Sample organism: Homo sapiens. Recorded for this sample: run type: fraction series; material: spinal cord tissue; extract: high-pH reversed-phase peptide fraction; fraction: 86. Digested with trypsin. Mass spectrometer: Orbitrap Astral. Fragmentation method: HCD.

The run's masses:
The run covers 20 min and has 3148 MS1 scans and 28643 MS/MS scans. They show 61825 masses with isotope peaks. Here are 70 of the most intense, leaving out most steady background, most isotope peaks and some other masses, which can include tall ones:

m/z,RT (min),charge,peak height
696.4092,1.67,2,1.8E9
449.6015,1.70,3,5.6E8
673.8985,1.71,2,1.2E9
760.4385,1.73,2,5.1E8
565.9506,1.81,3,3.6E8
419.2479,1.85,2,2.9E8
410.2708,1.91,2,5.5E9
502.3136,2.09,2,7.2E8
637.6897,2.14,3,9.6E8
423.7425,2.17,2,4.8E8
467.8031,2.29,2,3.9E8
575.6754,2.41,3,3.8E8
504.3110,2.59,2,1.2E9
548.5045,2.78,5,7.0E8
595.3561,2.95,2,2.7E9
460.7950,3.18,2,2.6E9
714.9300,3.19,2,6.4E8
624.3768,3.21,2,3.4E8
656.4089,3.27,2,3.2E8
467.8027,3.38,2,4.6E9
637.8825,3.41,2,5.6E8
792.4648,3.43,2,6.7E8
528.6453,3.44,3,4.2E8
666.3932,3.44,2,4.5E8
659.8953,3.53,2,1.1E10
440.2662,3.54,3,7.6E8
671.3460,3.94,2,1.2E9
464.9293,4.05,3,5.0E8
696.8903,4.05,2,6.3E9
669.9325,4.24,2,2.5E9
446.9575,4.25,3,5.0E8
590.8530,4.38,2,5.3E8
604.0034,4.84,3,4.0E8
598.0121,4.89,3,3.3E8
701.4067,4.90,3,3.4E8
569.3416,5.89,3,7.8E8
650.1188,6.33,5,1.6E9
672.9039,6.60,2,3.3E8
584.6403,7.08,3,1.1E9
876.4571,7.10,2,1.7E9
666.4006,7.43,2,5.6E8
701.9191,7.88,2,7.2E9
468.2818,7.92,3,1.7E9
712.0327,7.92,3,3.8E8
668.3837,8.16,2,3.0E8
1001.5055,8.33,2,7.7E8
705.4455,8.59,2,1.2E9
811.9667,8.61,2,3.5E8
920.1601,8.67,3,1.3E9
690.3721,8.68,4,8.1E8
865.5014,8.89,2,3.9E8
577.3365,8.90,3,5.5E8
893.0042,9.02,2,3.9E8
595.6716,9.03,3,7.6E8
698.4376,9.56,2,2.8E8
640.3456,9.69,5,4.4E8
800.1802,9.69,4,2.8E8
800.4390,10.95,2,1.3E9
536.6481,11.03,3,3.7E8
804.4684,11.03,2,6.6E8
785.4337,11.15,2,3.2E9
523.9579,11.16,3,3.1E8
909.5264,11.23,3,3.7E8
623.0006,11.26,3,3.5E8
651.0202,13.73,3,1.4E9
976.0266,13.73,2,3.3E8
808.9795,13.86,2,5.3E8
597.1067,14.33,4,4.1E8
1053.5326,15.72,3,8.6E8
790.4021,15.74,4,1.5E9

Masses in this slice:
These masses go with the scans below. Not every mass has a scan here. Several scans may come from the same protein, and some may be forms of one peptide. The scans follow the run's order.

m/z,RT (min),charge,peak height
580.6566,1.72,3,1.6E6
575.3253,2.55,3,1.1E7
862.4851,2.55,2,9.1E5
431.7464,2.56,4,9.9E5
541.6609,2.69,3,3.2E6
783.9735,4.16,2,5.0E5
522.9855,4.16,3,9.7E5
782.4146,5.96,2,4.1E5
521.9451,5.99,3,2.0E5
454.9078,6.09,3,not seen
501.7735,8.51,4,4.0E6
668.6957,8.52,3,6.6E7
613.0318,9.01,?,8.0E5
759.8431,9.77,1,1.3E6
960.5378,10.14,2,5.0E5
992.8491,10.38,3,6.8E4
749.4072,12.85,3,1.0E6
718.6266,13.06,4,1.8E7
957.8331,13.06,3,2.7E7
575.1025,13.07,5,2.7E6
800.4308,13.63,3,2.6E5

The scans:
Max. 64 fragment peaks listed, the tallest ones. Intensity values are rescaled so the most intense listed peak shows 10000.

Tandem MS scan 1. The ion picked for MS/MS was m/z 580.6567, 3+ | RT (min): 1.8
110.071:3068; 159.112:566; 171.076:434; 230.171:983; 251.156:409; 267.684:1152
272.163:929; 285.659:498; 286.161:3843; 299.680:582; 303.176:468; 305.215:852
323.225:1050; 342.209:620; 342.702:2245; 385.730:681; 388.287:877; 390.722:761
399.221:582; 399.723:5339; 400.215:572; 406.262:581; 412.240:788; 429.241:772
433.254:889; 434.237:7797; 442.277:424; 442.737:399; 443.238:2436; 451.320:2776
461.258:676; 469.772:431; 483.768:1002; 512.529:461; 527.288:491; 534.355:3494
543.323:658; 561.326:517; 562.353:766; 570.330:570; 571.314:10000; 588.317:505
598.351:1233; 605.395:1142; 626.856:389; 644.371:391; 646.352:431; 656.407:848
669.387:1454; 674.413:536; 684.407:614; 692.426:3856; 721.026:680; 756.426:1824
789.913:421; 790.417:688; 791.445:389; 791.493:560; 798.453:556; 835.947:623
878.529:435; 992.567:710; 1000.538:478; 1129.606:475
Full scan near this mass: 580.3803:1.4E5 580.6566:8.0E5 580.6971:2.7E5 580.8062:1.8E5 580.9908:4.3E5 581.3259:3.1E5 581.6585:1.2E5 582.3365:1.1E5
Candidate: (tmtpro)-EHINSVSAM(ox)K(tmtpro) (0.99)
Source protein: Cytoplasmic dynein 1 heavy chain 1 (DYNC1H1, Q14204)
Labelled peaks: 110.071 Imm-H, 286.161 b2(2+), 299.680 y2(2+), 305.215 intact tag, 342.702 b3(2+), 390.722 b4-H2O(2+), 399.723 b4(2+), 406.262 a1, 434.237 b5-H2O(2+), 443.238 b5(2+), 451.320 y1, 483.768 b6-H2O(2+), 527.288 b7-H2O(2+), 534.355 y2-CH4SO, 543.323 a2, 571.314 b2, 598.351 y2, 605.395 y3-CH4SO, 656.407 a3, 669.387 y3, 684.407 b3, 692.426 y4-CH4SO, 756.426 y4, 791.493 y5-CH4SO, 798.453 b4, 878.529 y6-CH4SO, 992.567 y7-CH4SO

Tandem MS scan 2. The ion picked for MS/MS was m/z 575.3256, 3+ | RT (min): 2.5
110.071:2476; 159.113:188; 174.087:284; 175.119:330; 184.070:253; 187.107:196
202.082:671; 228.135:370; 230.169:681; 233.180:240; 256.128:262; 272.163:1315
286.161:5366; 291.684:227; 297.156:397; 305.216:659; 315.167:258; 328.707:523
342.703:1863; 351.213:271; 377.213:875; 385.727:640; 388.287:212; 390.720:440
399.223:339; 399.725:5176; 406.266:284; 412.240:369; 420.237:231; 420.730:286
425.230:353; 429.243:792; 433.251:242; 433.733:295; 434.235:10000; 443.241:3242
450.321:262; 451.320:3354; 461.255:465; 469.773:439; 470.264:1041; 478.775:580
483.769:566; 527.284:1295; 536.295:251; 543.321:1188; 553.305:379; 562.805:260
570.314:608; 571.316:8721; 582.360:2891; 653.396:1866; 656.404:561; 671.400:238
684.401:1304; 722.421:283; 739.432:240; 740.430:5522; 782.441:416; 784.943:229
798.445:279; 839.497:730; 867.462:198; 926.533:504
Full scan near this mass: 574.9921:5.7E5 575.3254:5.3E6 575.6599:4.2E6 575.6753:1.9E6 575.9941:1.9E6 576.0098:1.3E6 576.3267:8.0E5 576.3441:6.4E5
Compared with scan 1, this peptide measures about 15.99 Da lighter. Recurring here: scan 1's b2, b2(2+), b3, b3(2+), b4, b4(2+), b5(2+) and y1. Moved by the same mass, divided by the ion's charge: scan 1's y2 to 582.360, y2(2+) to 291.684, y3 to 653.396, y4 to 740.430.
Candidate: (tmtpro)-EHINSVSAMK(tmtpro) (0.99)
Source protein: Cytoplasmic dynein 1 heavy chain 1 (DYNC1H1, Q14204)
Labelled peaks: 110.071 Imm-H, 159.113 int SV-CO, 174.087 int NS-CO, 184.070 int NS-H2O, 187.107 int SV, 202.082 int NS, 228.135 int IN, 286.161 b2(2+), 291.684 y2(2+), 297.156 int INS-H2O, 305.216 intact tag, 315.167 int INS, 342.703 b3(2+), 390.720 b4-H2O(2+), 399.725 b4(2+), 406.266 a1, 434.235 b5-H2O(2+), 443.241 b5(2+), 451.320 y1, 483.769 b6-H2O(2+), 527.284 b7-H2O(2+), 536.295 b7(2+), 543.321 a2, 553.305 b2-H2O, 562.805 b8-H2O(2+), 571.316 b2, 582.360 y2, 653.396 y3, 656.404 a3, 684.401 b3, 722.421 y4-H2O, 740.430 y4, 798.445 b4, 839.497 y5, 867.462 b5-H2O, 926.533 y6

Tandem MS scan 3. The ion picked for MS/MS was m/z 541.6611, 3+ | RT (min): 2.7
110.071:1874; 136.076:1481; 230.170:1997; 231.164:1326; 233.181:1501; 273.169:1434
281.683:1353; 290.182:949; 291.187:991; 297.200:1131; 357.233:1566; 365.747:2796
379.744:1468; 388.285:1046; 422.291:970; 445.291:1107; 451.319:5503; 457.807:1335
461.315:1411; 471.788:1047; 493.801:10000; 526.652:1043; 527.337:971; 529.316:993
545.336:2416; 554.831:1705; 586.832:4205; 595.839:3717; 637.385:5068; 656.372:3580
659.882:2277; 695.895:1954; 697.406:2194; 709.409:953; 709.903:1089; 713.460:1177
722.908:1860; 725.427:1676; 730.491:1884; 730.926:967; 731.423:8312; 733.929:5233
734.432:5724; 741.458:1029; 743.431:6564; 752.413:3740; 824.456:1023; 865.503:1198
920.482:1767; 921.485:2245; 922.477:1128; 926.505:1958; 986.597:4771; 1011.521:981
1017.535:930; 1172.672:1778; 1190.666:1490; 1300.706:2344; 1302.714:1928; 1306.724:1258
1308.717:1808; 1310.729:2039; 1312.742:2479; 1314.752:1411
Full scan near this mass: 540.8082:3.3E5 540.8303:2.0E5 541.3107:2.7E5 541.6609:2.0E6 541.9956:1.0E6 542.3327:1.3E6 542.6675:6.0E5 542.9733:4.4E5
Candidate: (tmtpro)-RTPVIDADK(tmtpro) (0.99)
Source protein: Cytoplasmic dynein 1 heavy chain 1 (DYNC1H1, Q14204)
Labelled peaks: 231.164 b1(2+), 273.169 b2-NH3(2+), 281.683 b2(2+), 379.744 b4(2+), 451.319 y1, 461.315 b1, 493.801 b6(2+), 529.316 b7(2+), 545.336 b2-NH3, 586.832 b8(2+), 637.385 y3, 741.458 b4-NH3, 752.413 y4, 865.503 y5, 986.597 b6, 1172.672 b8

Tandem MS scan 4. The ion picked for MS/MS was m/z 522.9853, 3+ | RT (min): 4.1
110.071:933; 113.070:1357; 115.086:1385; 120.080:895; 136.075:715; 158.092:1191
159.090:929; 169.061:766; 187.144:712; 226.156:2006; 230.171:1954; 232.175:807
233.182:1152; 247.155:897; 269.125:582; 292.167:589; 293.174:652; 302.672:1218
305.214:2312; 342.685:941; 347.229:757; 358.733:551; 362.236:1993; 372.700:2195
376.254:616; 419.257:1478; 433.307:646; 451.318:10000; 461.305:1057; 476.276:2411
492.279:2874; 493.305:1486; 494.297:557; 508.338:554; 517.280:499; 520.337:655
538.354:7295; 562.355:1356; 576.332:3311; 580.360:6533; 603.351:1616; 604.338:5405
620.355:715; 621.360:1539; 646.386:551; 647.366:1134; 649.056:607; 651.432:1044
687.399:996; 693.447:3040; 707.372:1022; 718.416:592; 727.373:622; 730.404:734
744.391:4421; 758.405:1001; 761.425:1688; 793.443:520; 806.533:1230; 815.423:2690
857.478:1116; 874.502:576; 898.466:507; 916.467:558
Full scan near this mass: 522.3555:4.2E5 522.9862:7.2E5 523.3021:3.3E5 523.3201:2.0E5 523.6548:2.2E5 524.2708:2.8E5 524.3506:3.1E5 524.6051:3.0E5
Candidate: (tmtpro)-NGQR(cit)LLEK(tmtpro) (0.90)
Source protein: Cytoplasmic dynein 1 heavy chain 1 (DYNC1H1, Q14204)
Labelled peaks: 305.214 intact tag, 347.229 y3(2+), 372.700 b4-NH3(2+), 419.257 b1, 433.307 y1-H2O, 451.318 y1, 476.276 b2, 494.297 b6(2+), 562.355 y2-H2O, 576.332 a3, 580.360 y2, 604.338 b3, 693.447 y3, 744.391 b4-NH3, 761.425 b4, 806.533 y4, 857.478 b5-NH3, 874.502 b5

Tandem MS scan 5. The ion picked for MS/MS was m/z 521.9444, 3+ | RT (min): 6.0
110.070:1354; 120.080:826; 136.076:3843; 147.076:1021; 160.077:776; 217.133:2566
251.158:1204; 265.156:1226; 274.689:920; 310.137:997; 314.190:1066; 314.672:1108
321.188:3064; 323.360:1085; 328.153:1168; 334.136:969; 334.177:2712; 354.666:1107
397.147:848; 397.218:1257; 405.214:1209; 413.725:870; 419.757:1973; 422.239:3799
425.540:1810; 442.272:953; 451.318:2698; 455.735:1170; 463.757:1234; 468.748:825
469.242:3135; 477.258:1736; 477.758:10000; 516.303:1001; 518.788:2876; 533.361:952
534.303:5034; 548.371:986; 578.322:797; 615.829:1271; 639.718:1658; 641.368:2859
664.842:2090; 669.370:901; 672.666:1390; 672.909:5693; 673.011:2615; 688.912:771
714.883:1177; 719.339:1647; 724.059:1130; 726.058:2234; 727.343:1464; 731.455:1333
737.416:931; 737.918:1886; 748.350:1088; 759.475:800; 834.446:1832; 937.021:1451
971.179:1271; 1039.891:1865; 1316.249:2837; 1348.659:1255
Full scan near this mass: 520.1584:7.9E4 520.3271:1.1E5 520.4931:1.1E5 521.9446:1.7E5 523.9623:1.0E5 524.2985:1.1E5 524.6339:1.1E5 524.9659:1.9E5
Candidate: (tmtpro)-AHQANQLYPFA (0.85); else another sequence or form (0.15)
Source protein: Cytoplasmic dynein 1 heavy chain 1 (DYNC1H1, Q14204)
Labelled peaks: 110.070 Imm-H, 120.080 Imm-F, 136.076 Imm-Y, 321.188 b3(2+), 334.177 y3, 405.214 b5-NH3(2+), 413.725 b5(2+), 468.748 b6-H2O(2+), 469.242 b6-NH3(2+), 477.758 b6(2+), 534.303 b7(2+), 615.829 b8(2+), 641.368 b3

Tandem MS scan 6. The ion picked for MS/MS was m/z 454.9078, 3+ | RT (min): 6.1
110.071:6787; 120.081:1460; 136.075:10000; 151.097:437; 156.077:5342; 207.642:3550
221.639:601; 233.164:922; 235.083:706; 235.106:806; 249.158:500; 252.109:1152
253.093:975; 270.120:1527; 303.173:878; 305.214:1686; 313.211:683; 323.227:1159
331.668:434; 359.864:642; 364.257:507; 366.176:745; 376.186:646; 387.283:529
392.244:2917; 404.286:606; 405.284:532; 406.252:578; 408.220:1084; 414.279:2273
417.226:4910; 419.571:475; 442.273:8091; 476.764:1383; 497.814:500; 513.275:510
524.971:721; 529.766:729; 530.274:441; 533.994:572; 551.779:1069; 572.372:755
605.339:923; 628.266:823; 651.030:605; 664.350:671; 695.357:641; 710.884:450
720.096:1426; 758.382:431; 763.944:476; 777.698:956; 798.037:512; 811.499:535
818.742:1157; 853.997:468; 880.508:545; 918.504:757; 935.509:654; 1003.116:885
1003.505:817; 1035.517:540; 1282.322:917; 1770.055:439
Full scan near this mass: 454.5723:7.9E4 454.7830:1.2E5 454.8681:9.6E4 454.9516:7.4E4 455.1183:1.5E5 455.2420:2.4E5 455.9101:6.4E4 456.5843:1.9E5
Candidate: (tmtpro)-HYLDFINH (0.95)
Source protein: Cytoplasmic dynein 1 heavy chain 1 (DYNC1H1, Q14204)
Labelled peaks: 110.071 Imm-H, 120.081 Imm-F, 136.075 Imm-Y, 156.077 y1, 221.639 b1(2+), 252.109 y2-H2O, 253.093 y2-NH3, 270.120 y2, 303.173 b2(2+), 305.214 intact tag, 366.176 y3-NH3, 376.186 int LDF, 408.220 b4-H2O(2+), 414.279 a1, 417.226 b4(2+), 442.273 b1, 530.274 y4, 605.339 b2, 628.266 y5-NH3, 758.382 y6

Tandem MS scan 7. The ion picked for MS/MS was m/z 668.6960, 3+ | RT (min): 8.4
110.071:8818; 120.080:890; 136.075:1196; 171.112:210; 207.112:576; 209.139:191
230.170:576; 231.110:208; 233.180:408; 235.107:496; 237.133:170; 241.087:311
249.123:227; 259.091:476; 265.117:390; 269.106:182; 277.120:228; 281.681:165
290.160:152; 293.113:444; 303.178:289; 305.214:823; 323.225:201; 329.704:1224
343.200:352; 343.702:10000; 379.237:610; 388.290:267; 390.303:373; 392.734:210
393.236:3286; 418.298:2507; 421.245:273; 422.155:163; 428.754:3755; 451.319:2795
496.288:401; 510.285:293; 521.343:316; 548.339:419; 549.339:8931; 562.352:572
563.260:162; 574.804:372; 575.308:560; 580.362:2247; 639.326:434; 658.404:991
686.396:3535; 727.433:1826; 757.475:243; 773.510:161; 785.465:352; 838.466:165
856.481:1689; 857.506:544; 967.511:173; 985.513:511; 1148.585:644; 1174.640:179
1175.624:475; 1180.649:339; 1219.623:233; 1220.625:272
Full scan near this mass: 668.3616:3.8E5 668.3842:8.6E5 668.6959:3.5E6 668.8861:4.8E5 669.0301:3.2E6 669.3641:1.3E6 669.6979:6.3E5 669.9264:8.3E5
Candidate: (tmtpro)-LMHVAYEEFEK(tmtpro) (0.99)
Source protein: Cytoplasmic dynein 1 heavy chain 1 (DYNC1H1, Q14204)
Labelled peaks: 110.071 Imm-H, 120.080 Imm-F, 136.075 Imm-Y, 171.112 int VA, 207.112 int AY-CO, 209.139 int HV-CO, 235.107 int AY, 237.133 int HV, 249.123 int EF-CO, 259.091 int EE, 265.117 int YE-CO, 269.106 int MH, 277.120 int EF, 281.681 y2-H2O(2+), 293.113 int YE, 305.214 intact tag, 343.702 b3(2+), 390.303 a1, 393.236 b4(2+), 418.298 b1, 422.155 int YEE, 428.754 b5(2+), 451.319 y1, 510.285 b6(2+), 521.343 a2, 549.339 b2, 562.352 y2-H2O, 574.804 b7(2+), 580.362 y2, 639.326 b8(2+), 658.404 a3, 686.396 b3, 727.433 y3, 757.475 a4, 785.465 b4, 838.466 y4-H2O, 856.481 y4, 967.511 y5-H2O, 985.513 y5, 1148.585 y6, 1219.623 y7, 1220.625 y7 13C

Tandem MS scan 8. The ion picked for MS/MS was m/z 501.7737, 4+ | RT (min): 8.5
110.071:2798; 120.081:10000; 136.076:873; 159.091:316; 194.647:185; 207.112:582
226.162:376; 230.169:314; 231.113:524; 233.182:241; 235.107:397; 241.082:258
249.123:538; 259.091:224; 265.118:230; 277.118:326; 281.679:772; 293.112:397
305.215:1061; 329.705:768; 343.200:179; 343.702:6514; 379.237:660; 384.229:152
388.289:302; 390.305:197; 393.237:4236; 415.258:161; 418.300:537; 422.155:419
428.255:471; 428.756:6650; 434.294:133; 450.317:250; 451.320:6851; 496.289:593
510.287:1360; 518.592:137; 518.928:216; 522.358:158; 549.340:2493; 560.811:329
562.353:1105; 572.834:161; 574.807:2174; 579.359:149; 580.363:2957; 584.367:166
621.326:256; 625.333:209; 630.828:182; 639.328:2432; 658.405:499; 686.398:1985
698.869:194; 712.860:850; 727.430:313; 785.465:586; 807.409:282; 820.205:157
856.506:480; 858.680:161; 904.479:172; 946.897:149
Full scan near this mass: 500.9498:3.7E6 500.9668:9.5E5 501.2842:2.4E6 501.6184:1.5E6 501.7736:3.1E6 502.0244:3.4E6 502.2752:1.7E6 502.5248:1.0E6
Same neutral mass as scan 7, in a different charge state and at about the same time. The peaks in common include scan 7's b4(2+), b5(2+), b6(2+), b7(2+), b8(2+), y1, y2 and y3.
Candidate: (tmtpro)-LMHVAYEEFEK(tmtpro) (0.99)
Source protein: Cytoplasmic dynein 1 heavy chain 1 (DYNC1H1, Q14204)
Labelled peaks: 110.071 Imm-H, 120.081 Imm-F, 136.076 Imm-Y, 207.112 int AY-CO, 226.162 y1(2+), 235.107 int AY, 241.082 int EE-H2O, 249.123 int EF-CO, 259.091 int EE, 265.118 int YE-CO, 277.118 int EF, 281.679 y2-H2O(2+), 293.112 int YE, 305.215 intact tag, 343.702 b3(2+), 384.229 b4-H2O(2+), 390.305 a1, 393.237 b4(2+), 418.300 b1, 422.155 int YEE, 428.756 b5(2+), 434.294 y1-NH3, 451.320 y1, 510.287 b6(2+), 549.340 b2, 562.353 y2-H2O, 574.807 b7(2+), 580.363 y2, 639.328 b8(2+), 658.405 a3, 686.398 b3, 712.860 b9(2+), 727.430 y3, 785.465 b4, 856.506 b5

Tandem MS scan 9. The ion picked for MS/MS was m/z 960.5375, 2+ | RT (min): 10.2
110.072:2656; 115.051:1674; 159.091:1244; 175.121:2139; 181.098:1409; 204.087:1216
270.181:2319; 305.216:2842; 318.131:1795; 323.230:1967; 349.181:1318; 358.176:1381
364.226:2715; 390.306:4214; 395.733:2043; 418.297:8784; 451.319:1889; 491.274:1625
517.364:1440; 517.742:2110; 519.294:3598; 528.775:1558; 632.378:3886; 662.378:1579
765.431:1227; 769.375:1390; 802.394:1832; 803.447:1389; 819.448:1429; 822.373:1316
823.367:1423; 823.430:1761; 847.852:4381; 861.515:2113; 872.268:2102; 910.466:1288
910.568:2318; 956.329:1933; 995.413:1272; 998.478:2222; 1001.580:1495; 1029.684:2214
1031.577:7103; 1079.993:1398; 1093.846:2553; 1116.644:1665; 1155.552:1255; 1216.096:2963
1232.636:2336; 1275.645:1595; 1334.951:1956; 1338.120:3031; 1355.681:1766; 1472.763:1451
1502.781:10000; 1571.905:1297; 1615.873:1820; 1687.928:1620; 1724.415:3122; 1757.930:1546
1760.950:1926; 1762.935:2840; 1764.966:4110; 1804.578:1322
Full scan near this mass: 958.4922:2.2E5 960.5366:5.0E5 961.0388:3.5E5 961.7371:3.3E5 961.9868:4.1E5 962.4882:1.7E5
Candidate: (tmtpro)-ILNEDNSVVLGISSR (0.99)
Source protein: Cytoplasmic dynein 1 heavy chain 1 (DYNC1H1, Q14204)
Labelled peaks: 175.121 y1, 270.181 int VLG, 305.216 intact tag, 349.181 y3, 390.306 a1, 418.297 b1, 519.294 y5, 632.378 y6, 1031.577 y10, 1275.645 y12, 1502.781 y14, 1571.905 b12

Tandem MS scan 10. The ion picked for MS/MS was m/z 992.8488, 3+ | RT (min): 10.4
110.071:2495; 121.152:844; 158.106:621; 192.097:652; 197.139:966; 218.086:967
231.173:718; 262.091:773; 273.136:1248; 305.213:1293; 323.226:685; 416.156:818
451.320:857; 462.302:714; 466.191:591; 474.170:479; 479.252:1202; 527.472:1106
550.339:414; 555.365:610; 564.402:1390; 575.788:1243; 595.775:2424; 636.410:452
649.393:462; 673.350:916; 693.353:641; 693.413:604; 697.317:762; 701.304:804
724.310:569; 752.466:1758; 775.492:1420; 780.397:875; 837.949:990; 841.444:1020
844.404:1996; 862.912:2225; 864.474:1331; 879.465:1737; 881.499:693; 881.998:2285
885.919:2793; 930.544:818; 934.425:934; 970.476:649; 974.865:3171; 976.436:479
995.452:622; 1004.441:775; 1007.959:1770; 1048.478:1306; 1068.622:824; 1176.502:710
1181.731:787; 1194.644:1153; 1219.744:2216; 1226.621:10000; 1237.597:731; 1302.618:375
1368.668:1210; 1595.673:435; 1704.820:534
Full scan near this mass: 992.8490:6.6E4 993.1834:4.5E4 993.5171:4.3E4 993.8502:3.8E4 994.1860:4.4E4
Candidate: (tmtpro)-LC(cam)DEQLSSQSHYDFGLRALK(tmtpro) at M+1 (0.40); else (tmtpro)-LC(cam)DEQLSSQ(deam)SHYDFGLRALK(tmtpro) (0.20); else another sequence or form (0.40)
Source protein: Cytoplasmic dynein 1 heavy chain 1 (DYNC1H1, Q14204), if the peptide is right
Labelled peaks under the best match: 110.071 Imm-H, 305.213 intact tag, 451.320 y1, 550.339 a2, 564.402 y2, 693.353 b3, 934.425 b13(2+), 1007.959 b14(2+), 1237.597 b8

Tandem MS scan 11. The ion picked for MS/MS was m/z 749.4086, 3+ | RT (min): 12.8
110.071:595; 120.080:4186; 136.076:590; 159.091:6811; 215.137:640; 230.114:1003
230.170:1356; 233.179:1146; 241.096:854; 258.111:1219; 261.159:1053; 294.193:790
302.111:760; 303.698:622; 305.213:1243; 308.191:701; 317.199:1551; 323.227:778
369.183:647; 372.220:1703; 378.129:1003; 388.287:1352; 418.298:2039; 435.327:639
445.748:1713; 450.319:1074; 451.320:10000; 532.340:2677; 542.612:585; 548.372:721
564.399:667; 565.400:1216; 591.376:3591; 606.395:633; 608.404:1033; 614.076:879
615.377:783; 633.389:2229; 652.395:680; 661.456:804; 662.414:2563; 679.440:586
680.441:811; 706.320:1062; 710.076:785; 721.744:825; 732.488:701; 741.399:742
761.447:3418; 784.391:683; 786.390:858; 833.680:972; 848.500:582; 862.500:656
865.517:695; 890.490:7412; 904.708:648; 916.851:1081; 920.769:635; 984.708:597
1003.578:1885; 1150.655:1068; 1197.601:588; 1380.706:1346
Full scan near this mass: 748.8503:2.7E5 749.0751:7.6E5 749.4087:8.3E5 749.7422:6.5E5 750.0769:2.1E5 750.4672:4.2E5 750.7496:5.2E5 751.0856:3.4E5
Candidate: (tmtpro)-LNTQEIFDDWARK(tmtpro) at M+2 (0.90)
Source protein: Cytoplasmic dynein 1 heavy chain 1 (DYNC1H1, Q14204)
Labelled peaks: 120.080 Imm-F, 159.091 Imm-W, 230.114 int TQ, 258.111 int QE, 261.159 int IF, 302.111 int DW, 305.213 intact tag, 378.129 int FDD, 418.298 b1, 451.320 y1, 532.340 b2, 615.377 b3-H2O, 633.389 b3, 761.447 b4, 862.500 a5, 890.490 b5, 1003.578 b6, 1150.655 b7, 1380.706 b9

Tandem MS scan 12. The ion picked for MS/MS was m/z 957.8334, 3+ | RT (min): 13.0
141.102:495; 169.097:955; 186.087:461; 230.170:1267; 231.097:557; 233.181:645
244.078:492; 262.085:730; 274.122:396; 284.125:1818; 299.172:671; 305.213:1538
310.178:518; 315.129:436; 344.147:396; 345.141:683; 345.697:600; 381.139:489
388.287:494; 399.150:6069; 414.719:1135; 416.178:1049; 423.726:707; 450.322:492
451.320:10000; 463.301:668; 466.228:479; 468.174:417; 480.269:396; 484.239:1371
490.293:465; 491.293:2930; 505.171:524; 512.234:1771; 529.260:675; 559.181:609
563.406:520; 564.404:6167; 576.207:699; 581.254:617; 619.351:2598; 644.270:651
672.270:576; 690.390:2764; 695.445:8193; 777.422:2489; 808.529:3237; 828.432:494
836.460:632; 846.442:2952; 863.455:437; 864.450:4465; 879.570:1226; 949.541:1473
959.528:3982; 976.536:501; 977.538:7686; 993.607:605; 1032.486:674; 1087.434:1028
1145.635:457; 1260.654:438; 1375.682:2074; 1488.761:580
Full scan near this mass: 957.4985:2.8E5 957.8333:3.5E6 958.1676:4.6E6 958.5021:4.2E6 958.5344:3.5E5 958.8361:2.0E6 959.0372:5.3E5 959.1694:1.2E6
Candidate: (tmtpro)-WQASSLPADDLC(cam)TENAIMLK(tmtpro) (0.99)
Source protein: Cytoplasmic dynein 1 heavy chain 1 (DYNC1H1, Q14204)
Labelled peaks: 141.102 int PA-CO, 169.097 int PA, 186.087 int NA, 231.097 int TE, 262.085 int C(cam)T, 274.122 int LC(cam), 284.125 int PAD, 299.172 int NAI, 305.213 intact tag, 315.129 int ENA, 344.147 int DDL, 345.141 int TEN, 399.150 int PADD, 416.178 int TENA, 451.320 y1, 463.301 a1, 491.293 b1, 505.171 int C(cam)TEN, 512.234 int PADDL, 564.404 y2, 619.351 b2, 672.270 int PADDLC(cam), 690.390 b3, 695.445 y3, 777.422 b4, 808.529 y4, 836.460 a5, 846.442 b5-H2O, 864.450 b5, 879.570 y5, 949.541 a6, 959.528 b6-H2O, 977.538 b6, 993.607 y6, 1145.635 b8, 1260.654 b9, 1375.682 b10, 1488.761 b11

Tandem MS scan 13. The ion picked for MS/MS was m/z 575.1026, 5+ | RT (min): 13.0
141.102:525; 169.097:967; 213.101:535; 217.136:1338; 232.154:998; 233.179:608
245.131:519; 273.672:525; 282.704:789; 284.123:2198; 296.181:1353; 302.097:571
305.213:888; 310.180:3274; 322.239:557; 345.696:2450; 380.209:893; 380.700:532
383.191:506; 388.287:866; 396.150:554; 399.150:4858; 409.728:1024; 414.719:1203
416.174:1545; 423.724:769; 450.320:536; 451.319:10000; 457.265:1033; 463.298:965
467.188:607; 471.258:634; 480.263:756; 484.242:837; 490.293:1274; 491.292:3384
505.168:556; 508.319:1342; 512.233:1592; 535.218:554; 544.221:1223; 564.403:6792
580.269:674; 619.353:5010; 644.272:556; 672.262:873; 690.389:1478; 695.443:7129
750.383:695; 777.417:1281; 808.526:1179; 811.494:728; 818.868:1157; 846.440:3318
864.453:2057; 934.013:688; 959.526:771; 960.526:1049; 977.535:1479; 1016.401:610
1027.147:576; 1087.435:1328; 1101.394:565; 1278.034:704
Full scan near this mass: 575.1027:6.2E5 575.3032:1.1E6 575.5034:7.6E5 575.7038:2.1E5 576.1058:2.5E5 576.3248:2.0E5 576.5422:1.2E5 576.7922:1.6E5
Same neutral mass as scan 12, in a different charge state and at about the same time. Recurring here: that scan's b3, b4, b5, b6, y1, y2, y3 and y4.
Candidate: (tmtpro)-WQASSLPADDLC(cam)TENAIMLK(tmtpro) (0.99)
Source protein: Cytoplasmic dynein 1 heavy chain 1 (DYNC1H1, Q14204)
Labelled peaks: 141.102 int PA-CO, 169.097 int PA, 217.136 int IM-CO, 245.131 int IM, 282.704 y2(2+), 284.123 int PAD, 302.097 int ADD, 305.213 intact tag, 399.150 int PADD, 416.174 int TENA, 451.319 y1, 463.298 a1, 491.292 b1, 505.168 int C(cam)TEN, 512.233 int PADDL, 564.403 y2, 619.353 b2, 672.262 int PADDLC(cam), 690.389 b3, 695.443 y3, 777.417 b4, 808.526 y4, 846.440 b5-H2O, 864.453 b5, 959.526 b6-H2O, 977.535 b6

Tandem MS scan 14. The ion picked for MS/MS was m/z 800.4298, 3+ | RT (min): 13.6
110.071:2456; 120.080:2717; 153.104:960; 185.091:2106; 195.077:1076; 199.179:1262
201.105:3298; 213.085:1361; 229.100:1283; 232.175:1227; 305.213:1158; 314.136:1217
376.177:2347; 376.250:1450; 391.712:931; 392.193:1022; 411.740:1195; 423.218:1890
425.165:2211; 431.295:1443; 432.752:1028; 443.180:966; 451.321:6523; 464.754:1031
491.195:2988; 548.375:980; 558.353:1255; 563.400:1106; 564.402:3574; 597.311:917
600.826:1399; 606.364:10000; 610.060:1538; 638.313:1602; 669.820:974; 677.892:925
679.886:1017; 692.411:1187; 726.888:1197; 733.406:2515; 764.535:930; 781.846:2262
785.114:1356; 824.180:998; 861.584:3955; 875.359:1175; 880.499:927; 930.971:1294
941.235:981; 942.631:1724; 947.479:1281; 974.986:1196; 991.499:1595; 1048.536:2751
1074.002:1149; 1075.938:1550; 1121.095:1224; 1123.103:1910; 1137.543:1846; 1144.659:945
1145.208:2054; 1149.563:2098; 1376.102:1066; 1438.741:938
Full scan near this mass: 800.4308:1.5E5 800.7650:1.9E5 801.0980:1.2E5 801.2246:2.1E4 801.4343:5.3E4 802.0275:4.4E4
Candidate: (ac)-MK(tmtpro)PDETPMFDPSLLK(tmtpro) (0.98)
Source protein: Glucosamine 6-phosphate N-acetyltransferase (GNPNAT1, Q96EK6)
Labelled peaks: 120.080 Imm-F, 431.295 y5(2+), 443.180 int PDET, 451.321 y1, 491.195 int PMFD, 564.402 y2, 606.364 b2, 764.535 y4, 861.584 y5, 947.479 b5, 974.986 b14(2+), 1048.536 b6

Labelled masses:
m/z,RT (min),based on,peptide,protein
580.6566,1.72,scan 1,(tmtpro)-EHINSVSAM(ox)K(tmtpro),DYNC1H1
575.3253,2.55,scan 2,(tmtpro)-EHINSVSAMK(tmtpro),DYNC1H1
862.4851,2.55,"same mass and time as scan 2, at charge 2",(tmtpro)-EHINSVSAMK(tmtpro),DYNC1H1
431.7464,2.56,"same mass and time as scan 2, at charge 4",(tmtpro)-EHINSVSAMK(tmtpro),DYNC1H1
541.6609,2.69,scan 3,(tmtpro)-RTPVIDADK(tmtpro),DYNC1H1
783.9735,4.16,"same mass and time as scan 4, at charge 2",(tmtpro)-NGQR(cit)LLEK(tmtpro),DYNC1H1
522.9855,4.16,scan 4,(tmtpro)-NGQR(cit)LLEK(tmtpro),DYNC1H1
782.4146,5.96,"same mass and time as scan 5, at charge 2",(tmtpro)-AHQANQLYPFA,DYNC1H1
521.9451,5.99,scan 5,(tmtpro)-AHQANQLYPFA,DYNC1H1
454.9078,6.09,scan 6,(tmtpro)-HYLDFINH,DYNC1H1
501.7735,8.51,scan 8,(tmtpro)-LMHVAYEEFEK(tmtpro),DYNC1H1
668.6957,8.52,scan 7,(tmtpro)-LMHVAYEEFEK(tmtpro),DYNC1H1
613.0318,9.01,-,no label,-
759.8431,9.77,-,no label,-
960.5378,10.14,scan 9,(tmtpro)-ILNEDNSVVLGISSR,DYNC1H1
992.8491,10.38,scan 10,(tmtpro)-LC(cam)DEQLSSQSHYDFGLRALK(tmtpro) at M+1 (only a guess),"DYNC1H1, if the peptide is right"
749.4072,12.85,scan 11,(tmtpro)-LNTQEIFDDWARK(tmtpro) at M+2,DYNC1H1
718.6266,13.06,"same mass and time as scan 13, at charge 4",(tmtpro)-WQASSLPADDLC(cam)TENAIMLK(tmtpro),DYNC1H1
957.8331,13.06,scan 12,(tmtpro)-WQASSLPADDLC(cam)TENAIMLK(tmtpro),DYNC1H1
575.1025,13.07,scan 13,(tmtpro)-WQASSLPADDLC(cam)TENAIMLK(tmtpro),DYNC1H1
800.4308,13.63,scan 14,(ac)-MK(tmtpro)PDETPMFDPSLLK(tmtpro),GNPNAT1

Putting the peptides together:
- Scans 1, 2, 3, 4, 5, 6, 7, 8, 9, 11, 12 and 13: 9 peptides of Cytoplasmic dynein 1 heavy chain 1 (DYNC1H1, Q14204). These scans cover residues 121-129, 401-411, 693-705, 768-778, 1192-1199, 1499-1508, 1665-1679, 3175-3182 and 3562-3581 of its 4646 residues. Scan 10 may belong here too.